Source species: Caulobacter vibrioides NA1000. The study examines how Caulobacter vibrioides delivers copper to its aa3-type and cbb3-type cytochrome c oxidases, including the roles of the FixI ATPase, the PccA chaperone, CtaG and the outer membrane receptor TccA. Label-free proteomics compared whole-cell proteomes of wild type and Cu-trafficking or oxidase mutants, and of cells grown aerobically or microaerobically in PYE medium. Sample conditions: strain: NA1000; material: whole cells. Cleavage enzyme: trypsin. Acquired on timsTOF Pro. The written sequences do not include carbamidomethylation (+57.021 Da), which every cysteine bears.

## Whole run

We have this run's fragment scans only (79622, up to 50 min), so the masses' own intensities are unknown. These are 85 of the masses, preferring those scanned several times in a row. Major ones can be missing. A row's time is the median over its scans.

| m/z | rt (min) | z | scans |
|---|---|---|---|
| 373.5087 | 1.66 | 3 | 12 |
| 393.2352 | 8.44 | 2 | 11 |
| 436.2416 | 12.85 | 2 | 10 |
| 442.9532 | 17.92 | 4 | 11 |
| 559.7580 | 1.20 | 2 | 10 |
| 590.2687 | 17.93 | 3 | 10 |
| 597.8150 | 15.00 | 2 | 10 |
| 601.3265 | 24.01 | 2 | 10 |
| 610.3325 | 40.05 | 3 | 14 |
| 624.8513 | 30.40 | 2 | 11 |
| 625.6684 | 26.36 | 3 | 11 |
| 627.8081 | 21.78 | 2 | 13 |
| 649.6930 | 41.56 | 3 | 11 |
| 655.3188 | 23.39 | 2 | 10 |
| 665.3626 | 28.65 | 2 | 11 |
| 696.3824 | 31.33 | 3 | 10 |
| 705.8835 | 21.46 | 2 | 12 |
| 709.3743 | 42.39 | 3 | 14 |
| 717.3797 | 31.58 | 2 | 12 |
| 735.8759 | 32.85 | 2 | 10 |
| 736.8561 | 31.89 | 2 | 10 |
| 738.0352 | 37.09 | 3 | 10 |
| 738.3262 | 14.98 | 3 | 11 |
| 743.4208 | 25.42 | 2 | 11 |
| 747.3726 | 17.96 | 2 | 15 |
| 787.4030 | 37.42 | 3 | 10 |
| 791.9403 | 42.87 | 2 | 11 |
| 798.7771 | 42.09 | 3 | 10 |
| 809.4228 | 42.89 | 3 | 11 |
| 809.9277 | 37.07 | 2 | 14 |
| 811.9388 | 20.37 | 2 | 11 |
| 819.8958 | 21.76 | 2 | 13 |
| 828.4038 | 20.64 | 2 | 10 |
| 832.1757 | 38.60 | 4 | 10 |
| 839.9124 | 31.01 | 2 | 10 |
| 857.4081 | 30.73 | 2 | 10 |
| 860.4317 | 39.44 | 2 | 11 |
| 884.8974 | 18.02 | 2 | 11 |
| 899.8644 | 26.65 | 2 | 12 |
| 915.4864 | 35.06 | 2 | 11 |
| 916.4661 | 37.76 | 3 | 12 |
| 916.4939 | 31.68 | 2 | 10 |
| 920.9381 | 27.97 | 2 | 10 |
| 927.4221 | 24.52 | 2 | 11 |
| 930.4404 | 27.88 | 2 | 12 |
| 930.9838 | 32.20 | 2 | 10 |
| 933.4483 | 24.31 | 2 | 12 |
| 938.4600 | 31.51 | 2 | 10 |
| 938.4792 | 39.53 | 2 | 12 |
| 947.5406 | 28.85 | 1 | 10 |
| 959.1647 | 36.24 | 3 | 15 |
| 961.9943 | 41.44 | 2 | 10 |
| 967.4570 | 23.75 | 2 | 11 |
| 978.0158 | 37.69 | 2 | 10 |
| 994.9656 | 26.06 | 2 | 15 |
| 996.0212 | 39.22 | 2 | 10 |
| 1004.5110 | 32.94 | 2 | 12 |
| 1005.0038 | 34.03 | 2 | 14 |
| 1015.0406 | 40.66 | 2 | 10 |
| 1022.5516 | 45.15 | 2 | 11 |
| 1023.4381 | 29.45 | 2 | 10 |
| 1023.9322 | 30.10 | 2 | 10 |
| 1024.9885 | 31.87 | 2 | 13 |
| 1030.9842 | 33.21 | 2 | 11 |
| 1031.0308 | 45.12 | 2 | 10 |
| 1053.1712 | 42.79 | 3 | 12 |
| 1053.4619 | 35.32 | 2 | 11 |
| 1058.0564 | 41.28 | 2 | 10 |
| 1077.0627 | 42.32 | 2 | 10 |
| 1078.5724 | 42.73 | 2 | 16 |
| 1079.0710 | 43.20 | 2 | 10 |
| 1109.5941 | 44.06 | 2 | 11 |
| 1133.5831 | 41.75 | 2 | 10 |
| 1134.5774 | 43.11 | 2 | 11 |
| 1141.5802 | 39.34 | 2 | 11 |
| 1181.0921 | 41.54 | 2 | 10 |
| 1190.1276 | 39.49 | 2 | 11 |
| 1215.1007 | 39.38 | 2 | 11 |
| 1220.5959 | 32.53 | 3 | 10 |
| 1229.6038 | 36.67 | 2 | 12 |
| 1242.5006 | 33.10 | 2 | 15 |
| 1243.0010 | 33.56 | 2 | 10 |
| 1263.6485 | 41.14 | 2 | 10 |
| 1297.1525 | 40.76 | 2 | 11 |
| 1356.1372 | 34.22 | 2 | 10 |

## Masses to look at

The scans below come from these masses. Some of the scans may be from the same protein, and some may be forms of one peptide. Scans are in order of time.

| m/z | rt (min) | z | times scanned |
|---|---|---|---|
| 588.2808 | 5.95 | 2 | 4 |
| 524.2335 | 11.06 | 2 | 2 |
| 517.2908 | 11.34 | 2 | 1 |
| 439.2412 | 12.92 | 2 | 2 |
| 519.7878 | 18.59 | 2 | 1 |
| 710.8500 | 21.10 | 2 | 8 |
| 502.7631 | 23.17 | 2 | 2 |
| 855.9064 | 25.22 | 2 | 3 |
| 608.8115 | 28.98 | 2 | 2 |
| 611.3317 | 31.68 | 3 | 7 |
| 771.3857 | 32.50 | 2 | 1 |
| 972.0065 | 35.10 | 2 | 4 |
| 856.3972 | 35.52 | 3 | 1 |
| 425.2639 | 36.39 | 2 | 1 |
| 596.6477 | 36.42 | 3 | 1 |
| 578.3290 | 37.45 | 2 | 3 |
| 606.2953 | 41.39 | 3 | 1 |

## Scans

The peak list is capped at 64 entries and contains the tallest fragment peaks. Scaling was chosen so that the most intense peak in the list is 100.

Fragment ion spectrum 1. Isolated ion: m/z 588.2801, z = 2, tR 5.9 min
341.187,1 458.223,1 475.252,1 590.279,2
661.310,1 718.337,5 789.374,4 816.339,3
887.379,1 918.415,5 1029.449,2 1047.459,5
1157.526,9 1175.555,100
Candidate sequences: {"KEEAGADDAAAK": 0.99}
Protein: Lipoprotein (CCNA_03938, A0A0H3IXN5)
Annotation:
458.22 b4
475.25 y5
590.28 y6
661.31 y7
718.34 y8
789.37 y9
816.34 b8
887.38 b9
918.42 y10
1029.45 b11
1047.46 y11
1175.56 p

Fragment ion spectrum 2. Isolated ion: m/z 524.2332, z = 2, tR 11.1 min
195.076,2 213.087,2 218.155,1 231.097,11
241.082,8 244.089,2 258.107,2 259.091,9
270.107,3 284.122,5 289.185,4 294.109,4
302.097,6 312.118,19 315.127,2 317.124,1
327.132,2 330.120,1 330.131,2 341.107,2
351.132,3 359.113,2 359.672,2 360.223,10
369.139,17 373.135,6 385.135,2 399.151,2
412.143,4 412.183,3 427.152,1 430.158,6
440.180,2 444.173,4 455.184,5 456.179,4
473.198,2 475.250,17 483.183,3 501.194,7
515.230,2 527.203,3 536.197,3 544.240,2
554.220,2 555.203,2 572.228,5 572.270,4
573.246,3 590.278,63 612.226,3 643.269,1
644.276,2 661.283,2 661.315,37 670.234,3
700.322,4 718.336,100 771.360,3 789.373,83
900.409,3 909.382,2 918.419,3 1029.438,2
Compared with scan 1, the neutral mass is about 128.09 Da lighter. Shared peaks include scan 1's y5, y6, y7, y8, y9 and y10. Moved by the same mass: scan 1's b4 to 330.13 (b3 here).
Candidate sequences: {"EEAGADDAAAK": 0.99}
Protein: Lipoprotein (CCNA_03938, A0A0H3IXN5)
Annotation:
231.10 a2
241.08 b2-18
258.11 int. EAG
259.09 b2
289.19 y3
302.10 int. ADD
312.12 b3-18
315.13 int. AGAD
330.13 b3
359.67 y8^2
360.22 y4
369.14 b4-18
373.14 int. ADDA
440.18 b5-18
475.25 y5
515.23 p-18^2
555.20 b6-18
572.27 y6-18
573.25 y6-17
590.28 y6
661.32 y7
670.23 b7-18
700.32 y8-18
718.34 y8
771.36 y9-18
789.37 y9
900.41 y10-18
918.42 y10

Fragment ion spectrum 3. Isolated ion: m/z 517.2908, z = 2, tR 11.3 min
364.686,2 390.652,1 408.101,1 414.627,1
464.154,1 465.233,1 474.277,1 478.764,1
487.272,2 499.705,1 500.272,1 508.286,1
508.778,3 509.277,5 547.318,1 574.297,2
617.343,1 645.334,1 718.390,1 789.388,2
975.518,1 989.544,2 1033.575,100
Candidate sequences: {"RTTQSATIR": 0.90}
Protein: Transcriptional regulator xylR (xylR, A0A0H3CCI6)
Annotation:
364.69 b7-18^2
487.27 b4
508.29 p-18^2
508.78 p-17^2
547.32 y5
574.30 b5
645.33 b6
1033.58 p

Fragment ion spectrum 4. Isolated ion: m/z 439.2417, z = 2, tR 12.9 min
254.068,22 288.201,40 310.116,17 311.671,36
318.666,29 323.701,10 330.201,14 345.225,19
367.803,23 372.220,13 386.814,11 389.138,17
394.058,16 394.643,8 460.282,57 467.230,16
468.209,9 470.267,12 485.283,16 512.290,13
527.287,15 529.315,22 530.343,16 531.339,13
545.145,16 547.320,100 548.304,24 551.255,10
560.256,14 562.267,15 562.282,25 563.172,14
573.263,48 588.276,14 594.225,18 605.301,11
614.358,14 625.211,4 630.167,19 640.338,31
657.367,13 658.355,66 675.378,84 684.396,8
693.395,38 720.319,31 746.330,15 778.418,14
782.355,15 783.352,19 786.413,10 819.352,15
Candidate sequences: {"TTQSATIR": 0.99}
Protein: Transcriptional regulator xylR (xylR, A0A0H3CCI6)
Annotation:
288.20 y2
372.22 y3-17
460.28 y4
529.32 y5-18
547.32 y5
657.37 y6-18
658.36 y6-17
675.38 y6

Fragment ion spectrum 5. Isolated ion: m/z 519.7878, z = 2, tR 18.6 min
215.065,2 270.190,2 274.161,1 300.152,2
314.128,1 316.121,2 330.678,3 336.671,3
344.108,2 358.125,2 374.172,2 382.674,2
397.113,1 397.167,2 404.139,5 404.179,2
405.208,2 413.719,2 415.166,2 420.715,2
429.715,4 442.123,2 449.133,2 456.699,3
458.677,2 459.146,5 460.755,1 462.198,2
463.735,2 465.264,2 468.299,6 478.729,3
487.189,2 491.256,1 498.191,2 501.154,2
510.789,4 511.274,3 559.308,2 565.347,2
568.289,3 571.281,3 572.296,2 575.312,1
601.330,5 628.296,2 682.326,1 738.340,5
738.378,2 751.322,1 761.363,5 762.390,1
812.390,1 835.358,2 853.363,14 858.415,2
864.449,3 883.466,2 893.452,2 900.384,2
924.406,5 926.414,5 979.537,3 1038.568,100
Candidate sequences: {"RLPTPPSDR": 0.90}
Protein: Patatin family phospholipase domain protein (CCNA_03602, A0A0H3CCM4)
Annotation:
270.19 b2
336.67 y6^2
468.30 b4
510.79 p-18^2
511.27 p-17^2
565.35 b5
571.28 y5
864.45 b8
1038.57 p

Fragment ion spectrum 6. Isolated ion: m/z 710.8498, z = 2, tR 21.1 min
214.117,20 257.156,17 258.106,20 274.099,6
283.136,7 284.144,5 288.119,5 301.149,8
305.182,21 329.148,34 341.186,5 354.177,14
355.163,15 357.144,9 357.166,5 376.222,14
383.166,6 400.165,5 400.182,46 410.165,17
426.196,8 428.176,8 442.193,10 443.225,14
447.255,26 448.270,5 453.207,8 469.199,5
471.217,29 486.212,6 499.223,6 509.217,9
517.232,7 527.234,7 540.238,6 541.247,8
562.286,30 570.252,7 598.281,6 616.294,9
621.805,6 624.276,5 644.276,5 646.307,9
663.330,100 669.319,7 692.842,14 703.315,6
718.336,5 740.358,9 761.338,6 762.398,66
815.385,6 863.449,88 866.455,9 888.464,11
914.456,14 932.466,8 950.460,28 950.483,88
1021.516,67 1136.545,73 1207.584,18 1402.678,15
Candidate sequences: {"AAAADASTVTDAASAK": 0.99}
Protein: Lipoprotein (CCNA_03938, A0A0H3IXN5)
Annotation:
214.12 b3
258.11 int. AAD
288.12 int. TDA
301.15 int. AASA
305.18 y3
329.15 int. AAAD
376.22 y4
400.18 b5
443.23 a6
447.26 y5
453.21 b6-18
471.22 b6
540.24 b7-18
562.29 y6
646.31 y7-17
663.33 y7
740.36 b9-18
762.40 y8
863.45 y9
932.47 y10-18
950.48 y10
1021.52 y11
1136.55 y12
1207.58 y13

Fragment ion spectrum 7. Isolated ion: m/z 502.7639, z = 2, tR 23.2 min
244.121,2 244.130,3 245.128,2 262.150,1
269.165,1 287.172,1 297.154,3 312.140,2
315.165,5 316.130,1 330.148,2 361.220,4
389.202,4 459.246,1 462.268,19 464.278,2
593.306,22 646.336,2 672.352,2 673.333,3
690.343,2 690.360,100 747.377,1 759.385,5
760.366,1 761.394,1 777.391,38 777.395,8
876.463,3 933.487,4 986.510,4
Candidate sequences: {"AGVSPMTVSR": 0.99}
Protein: Transcriptional regulator xylR (xylR, A0A0H3CCI6)
Annotation:
244.13 int. GVS
245.13 y2-17
262.15 y2
287.17 a4
297.15 y5^2
315.17 b4
316.13 int. SPM
330.15 int. PMT
361.22 y3
389.20 y7^2
462.27 y4
593.31 y5
672.35 y6-18
673.33 y6-17
690.36 y6
759.39 y7-18
760.37 y7-17
777.39 y7
876.46 y8
933.49 y9

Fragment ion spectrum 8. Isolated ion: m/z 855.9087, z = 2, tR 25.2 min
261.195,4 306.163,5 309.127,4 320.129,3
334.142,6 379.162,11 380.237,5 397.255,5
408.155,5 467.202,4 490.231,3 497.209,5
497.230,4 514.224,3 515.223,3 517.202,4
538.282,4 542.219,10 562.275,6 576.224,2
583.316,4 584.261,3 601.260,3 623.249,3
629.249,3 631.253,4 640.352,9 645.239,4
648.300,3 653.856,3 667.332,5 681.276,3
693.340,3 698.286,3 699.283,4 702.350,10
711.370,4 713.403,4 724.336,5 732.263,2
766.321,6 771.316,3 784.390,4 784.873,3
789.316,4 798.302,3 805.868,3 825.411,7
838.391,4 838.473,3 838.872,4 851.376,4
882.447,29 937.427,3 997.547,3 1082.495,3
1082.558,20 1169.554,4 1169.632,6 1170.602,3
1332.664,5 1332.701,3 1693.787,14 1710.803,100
Candidate sequences: {"SGYAYSSIGNAGEGHIK": 0.99}
Protein: TonB-dependent receptor (CCNA_01047, A0A0H3C715)
Annotation:
379.16 b4
380.24 y3-17
397.26 y3
542.22 b5
583.32 y5
601.26 a6
629.25 b6
640.35 y6
693.34 y14-18^2
698.29 b7-18
702.35 y14^2
711.37 y7
825.41 y8
882.45 y9
1082.56 y11
1332.66 y13
1710.80 p

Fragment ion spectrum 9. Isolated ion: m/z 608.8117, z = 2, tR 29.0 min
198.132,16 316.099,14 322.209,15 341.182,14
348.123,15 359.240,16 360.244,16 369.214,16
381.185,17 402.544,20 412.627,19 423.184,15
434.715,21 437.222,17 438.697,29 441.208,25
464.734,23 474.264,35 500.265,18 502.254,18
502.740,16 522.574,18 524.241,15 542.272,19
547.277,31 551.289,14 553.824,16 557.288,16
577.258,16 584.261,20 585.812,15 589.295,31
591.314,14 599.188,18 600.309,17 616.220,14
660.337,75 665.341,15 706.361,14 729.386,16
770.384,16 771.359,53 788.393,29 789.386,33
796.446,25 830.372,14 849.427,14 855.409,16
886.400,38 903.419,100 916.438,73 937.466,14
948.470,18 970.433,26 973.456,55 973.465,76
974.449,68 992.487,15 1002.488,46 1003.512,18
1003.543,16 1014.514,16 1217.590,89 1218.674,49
Candidate sequences: {"LTVDQADDALR": 0.99}
Protein: Patatin family phospholipase domain protein (CCNA_03602, A0A0H3CCM4)
Annotation:
359.24 y3
474.26 y4
557.29 b5
589.30 y5
600.31 p-17^2
660.34 y6
770.38 y7-18
771.36 y7-17
788.39 y7
886.40 y8-17
903.42 y8
1002.49 y9

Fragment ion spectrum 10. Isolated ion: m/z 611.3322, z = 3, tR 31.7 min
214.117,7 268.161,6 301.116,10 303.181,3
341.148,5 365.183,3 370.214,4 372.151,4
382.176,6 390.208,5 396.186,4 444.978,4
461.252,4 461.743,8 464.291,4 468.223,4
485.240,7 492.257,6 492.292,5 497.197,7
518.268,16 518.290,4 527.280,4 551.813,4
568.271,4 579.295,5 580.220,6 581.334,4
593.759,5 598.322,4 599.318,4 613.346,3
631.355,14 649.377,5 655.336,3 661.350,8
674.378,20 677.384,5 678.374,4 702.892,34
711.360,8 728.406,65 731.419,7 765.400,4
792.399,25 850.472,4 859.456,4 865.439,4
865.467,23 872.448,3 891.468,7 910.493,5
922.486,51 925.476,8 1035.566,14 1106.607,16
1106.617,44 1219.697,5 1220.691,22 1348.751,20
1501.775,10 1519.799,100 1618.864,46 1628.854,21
Candidate sequences: {"VNVNGGAIAIGHPIGASGAR isolated at M+1": 0.90}
Protein: Acetyl-CoA acetyltransferase (CCNA_00544, A0A0H3C5Q0)
Annotation:
214.12 b2
303.18 y3
390.21 y4
461.25 y5
461.74 y10^2
518.27 y6
518.29 y11^2
613.35 y7-18
631.36 y7
674.38 y15^2
702.89 y16^2
728.41 y8
865.47 y9
922.49 y10
1035.57 y11
1106.61 y12
1219.70 y13
1220.69 y13 iso1
1501.78 y17-17

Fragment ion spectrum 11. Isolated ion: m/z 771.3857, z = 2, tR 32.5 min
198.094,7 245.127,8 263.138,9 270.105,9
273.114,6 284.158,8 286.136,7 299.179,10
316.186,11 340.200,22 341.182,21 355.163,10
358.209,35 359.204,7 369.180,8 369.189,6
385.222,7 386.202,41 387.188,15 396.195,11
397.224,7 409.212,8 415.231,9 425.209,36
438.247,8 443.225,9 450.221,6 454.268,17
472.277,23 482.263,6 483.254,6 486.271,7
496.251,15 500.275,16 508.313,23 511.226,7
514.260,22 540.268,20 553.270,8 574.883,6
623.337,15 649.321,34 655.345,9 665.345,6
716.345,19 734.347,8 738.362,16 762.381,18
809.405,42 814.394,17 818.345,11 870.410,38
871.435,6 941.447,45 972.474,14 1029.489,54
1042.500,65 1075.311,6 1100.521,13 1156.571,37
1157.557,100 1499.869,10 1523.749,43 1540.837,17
Candidate sequences: {"VGETITAGYAMATTR": 0.90}
Protein: TonB-dependent receptor (CCNA_01047, A0A0H3C715)
Annotation:
286.14 b3
359.20 y3-18
369.18 b4-18
387.19 b4
472.28 a5
482.26 b5-18
500.28 b5
762.38 p-18^2
870.41 y8
941.45 y9
1042.50 y10

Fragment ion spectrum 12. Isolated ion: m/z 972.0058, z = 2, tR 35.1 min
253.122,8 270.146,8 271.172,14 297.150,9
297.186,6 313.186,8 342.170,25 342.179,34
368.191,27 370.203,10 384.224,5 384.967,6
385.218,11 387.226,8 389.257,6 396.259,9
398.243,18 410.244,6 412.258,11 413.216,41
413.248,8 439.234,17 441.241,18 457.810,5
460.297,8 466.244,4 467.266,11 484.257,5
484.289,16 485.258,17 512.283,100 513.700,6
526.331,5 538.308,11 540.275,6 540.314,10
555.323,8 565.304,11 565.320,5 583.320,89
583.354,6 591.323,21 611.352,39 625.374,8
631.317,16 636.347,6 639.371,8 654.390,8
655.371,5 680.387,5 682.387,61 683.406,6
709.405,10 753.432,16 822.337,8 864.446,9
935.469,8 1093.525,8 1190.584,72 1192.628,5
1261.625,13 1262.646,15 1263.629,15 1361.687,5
Candidate sequences: {"AAGAAAVAVAPGTASADMATIR": 0.99}
Protein: Transcriptional regulator xylR (xylR, A0A0H3CCI6)
Annotation:
271.17 y2-17
313.19 int. AAAV
342.18 b5
385.22 a6
389.26 y3
413.22 b6
460.30 y4
484.29 a7
512.28 b7
555.32 a8
565.30 b8-18
583.32 b8
591.32 y5
631.32 y13^2
682.39 b9
753.43 b10
935.47 y9
1093.53 y11
1190.58 y12
1261.63 y13

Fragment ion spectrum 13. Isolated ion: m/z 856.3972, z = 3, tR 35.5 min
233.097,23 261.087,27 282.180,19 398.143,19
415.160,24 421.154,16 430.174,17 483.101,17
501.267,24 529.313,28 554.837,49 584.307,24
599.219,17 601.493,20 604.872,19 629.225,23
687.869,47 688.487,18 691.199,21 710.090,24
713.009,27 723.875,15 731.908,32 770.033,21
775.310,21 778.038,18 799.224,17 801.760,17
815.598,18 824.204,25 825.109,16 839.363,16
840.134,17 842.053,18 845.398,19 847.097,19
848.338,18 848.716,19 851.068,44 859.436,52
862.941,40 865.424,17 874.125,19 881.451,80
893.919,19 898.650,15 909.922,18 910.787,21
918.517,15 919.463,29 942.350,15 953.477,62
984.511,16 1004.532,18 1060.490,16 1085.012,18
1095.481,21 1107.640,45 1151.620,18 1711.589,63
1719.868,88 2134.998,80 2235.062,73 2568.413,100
Candidate sequences: {"EMATDNWETDPYLSNTVAPEKR": 0.90}
Protein: TonB-dependent receptor (CCNA_01047, A0A0H3C715)
Annotation:
233.10 a2
261.09 b2
415.16 b4-18
430.17 int. NWE
501.27 y9^2
529.31 y4
687.87 y12^2
848.34 b7
953.48 y16^2
984.51 y9-17
1719.87 y15
2135.00 y18

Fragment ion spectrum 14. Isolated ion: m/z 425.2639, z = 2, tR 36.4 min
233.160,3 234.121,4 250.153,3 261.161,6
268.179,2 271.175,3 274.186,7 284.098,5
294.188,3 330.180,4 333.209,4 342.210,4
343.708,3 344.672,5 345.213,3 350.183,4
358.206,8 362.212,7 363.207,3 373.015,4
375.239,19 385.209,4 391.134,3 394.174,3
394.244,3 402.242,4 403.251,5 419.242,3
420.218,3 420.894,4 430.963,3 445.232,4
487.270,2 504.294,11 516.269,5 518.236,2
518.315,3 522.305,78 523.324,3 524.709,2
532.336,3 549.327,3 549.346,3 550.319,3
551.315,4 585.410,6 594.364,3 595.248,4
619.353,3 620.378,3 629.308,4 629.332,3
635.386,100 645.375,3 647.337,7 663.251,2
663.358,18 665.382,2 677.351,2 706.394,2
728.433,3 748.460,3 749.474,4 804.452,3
Candidate sequences: {"TLIFTVR": 0.99}
Protein: DUF2155 domain-containing protein (CCNA_01963, A0A0H3C7V3)
Annotation:
261.16 int. IF
274.19 y2
358.21 y3-17
375.24 y3
504.29 y4-18
522.31 y4
635.39 y5
748.46 y6

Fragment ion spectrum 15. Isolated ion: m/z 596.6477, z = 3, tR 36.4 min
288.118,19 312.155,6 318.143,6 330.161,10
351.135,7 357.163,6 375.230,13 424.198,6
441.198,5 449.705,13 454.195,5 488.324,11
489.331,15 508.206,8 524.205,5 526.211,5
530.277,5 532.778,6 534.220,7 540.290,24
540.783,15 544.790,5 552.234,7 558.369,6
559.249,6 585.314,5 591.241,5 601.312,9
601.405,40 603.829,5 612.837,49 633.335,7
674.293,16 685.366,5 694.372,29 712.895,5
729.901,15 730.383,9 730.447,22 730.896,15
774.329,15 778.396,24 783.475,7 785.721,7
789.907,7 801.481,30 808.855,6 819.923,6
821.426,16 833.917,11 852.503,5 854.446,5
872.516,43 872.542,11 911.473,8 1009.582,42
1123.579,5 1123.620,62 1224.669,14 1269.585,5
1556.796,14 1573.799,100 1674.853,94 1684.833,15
Candidate sequences: {"LTDAYTGGHAAELLSLR": 0.99}
Protein: Patatin family phospholipase domain protein (CCNA_03602, A0A0H3CCM4)
Annotation:
288.12 int. TDA
312.16 b3-18
330.16 b3
375.23 y3
449.71 b9-18^2
488.32 y4
601.41 y5
603.83 y12-18^2
612.84 y12^2
685.37 y13-18^2
694.37 y13^2
729.90 y14^2
730.45 y6
778.40 y15-18^2
783.48 y7-18
801.48 y7
872.52 y8
1009.58 y9
1123.62 y11
1224.67 y12
1556.80 y15-17
1573.80 y15
1674.85 y16

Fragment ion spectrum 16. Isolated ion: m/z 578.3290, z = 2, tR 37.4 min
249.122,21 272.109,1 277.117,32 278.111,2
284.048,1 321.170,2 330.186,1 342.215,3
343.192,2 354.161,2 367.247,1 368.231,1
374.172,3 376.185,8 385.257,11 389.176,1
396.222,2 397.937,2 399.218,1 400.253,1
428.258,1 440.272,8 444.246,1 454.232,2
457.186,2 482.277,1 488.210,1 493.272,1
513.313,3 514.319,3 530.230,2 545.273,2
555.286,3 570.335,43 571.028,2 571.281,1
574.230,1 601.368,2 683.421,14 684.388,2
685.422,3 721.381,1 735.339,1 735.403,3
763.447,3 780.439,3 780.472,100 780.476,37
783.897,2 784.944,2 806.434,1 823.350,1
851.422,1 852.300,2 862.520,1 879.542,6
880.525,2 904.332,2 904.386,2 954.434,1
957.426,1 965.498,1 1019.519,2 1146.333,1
Candidate sequences: {"FEVPIGQPIR": 0.99}
Protein: DUF2155 domain-containing protein (CCNA_01963, A0A0H3C7V3)
Annotation:
249.12 a2
277.12 b2
342.22 y6^2
367.25 y3-18
368.23 y3-17
376.19 b3
385.26 y3
396.22 int. PIGQ
440.27 y8^2
513.31 y4
570.34 y5
683.42 y6
763.45 y7-17
780.47 y7
851.42 b8-17
862.52 y8-17
879.54 y8

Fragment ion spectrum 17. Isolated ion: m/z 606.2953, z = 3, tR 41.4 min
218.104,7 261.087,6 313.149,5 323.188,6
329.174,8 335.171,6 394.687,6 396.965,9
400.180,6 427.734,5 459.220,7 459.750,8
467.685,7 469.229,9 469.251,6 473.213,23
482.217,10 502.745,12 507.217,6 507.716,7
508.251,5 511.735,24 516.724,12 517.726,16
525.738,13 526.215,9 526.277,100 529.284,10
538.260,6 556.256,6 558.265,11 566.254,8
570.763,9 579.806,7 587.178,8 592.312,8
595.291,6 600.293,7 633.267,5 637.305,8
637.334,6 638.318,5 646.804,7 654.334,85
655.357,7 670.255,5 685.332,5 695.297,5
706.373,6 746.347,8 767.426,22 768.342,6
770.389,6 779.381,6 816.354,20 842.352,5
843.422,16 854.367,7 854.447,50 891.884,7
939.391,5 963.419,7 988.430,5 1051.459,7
Candidate sequences: {"MEKDPAGSFSLQGFFR": 0.99}
Protein: Patatin family phospholipase domain protein (CCNA_03602, A0A0H3CCM4)
Annotation:
261.09 b2
313.15 int. PAGS
427.73 y7^2
469.25 y3
473.21 b9-18^2
482.22 b9^2
516.72 b10-18^2
525.74 b10^2
526.28 y4
600.29 p-18^3
637.31 y5-17
654.33 y5
767.43 y6
770.39 y14-17^2
816.35 b8
843.42 y15^2
854.45 y7
963.42 b9

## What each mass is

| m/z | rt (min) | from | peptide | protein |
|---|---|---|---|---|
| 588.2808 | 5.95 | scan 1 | KEEAGADDAAAK | Lipoprotein (A0A0H3IXN5) |
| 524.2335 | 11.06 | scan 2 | EEAGADDAAAK | Lipoprotein (A0A0H3IXN5) |
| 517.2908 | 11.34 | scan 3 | RTTQSATIR | xylR |
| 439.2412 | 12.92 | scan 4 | TTQSATIR | xylR |
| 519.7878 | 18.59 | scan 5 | RLPTPPSDR | Patatin family phospholipase domain protein (A0A0H3CCM4) |
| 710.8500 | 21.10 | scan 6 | AAAADASTVTDAASAK | Lipoprotein (A0A0H3IXN5) |
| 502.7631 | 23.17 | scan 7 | AGVSPMTVSR | xylR |
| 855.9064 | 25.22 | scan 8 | SGYAYSSIGNAGEGHIK | TonB-dependent receptor (A0A0H3C715) |
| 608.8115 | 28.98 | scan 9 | LTVDQADDALR | Patatin family phospholipase domain protein (A0A0H3CCM4) |
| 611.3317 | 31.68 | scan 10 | VNVNGGAIAIGHPIGASGAR isolated at M+1 | Acetyl-CoA acetyltransferase (A0A0H3C5Q0) |
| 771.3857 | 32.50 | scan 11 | VGETITAGYAMATTR | TonB-dependent receptor (A0A0H3C715) |
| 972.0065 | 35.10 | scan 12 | AAGAAAVAVAPGTASADMATIR | xylR |
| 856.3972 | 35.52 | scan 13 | EMATDNWETDPYLSNTVAPEKR | TonB-dependent receptor (A0A0H3C715) |
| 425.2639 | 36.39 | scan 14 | TLIFTVR | DUF2155 domain-containing protein (A0A0H3C7V3) |
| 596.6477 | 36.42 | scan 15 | LTDAYTGGHAAELLSLR | Patatin family phospholipase domain protein (A0A0H3CCM4) |
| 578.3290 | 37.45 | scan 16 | FEVPIGQPIR | DUF2155 domain-containing protein (A0A0H3C7V3) |
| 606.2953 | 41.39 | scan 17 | MEKDPAGSFSLQGFFR | Patatin family phospholipase domain protein (A0A0H3CCM4) |

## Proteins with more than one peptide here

- Scans 1, 2 and 6: 3 peptides of Lipoprotein (CCNA_03938, A0A0H3IXN5). These scans cover residues 27-54 of its 108 residues.
- Scans 3, 4, 7 and 12: 4 peptides of Transcriptional regulator xylR (xylR, A0A0H3CCI6). These scans cover residues 11-19, 25-34 and 150-171 of its 351 residues.
- Scans 5, 9, 15 and 17: 4 peptides of Patatin family phospholipase domain protein (CCNA_03602, A0A0H3CCM4). These scans cover residues 1-16, 28-36, 48-58 and 133-149 of its 424 residues.
- Scans 8, 11 and 13: 3 peptides of TonB-dependent receptor (CCNA_01047, A0A0H3C715). These scans cover residues 224-245, 550-564 and 718-734 of its 903 residues.
- Scans 14 and 16: 2 peptides of DUF2155 domain-containing protein (CCNA_01963, A0A0H3C7V3). These scans cover residues 117-126 and 129-135 of its 212 residues.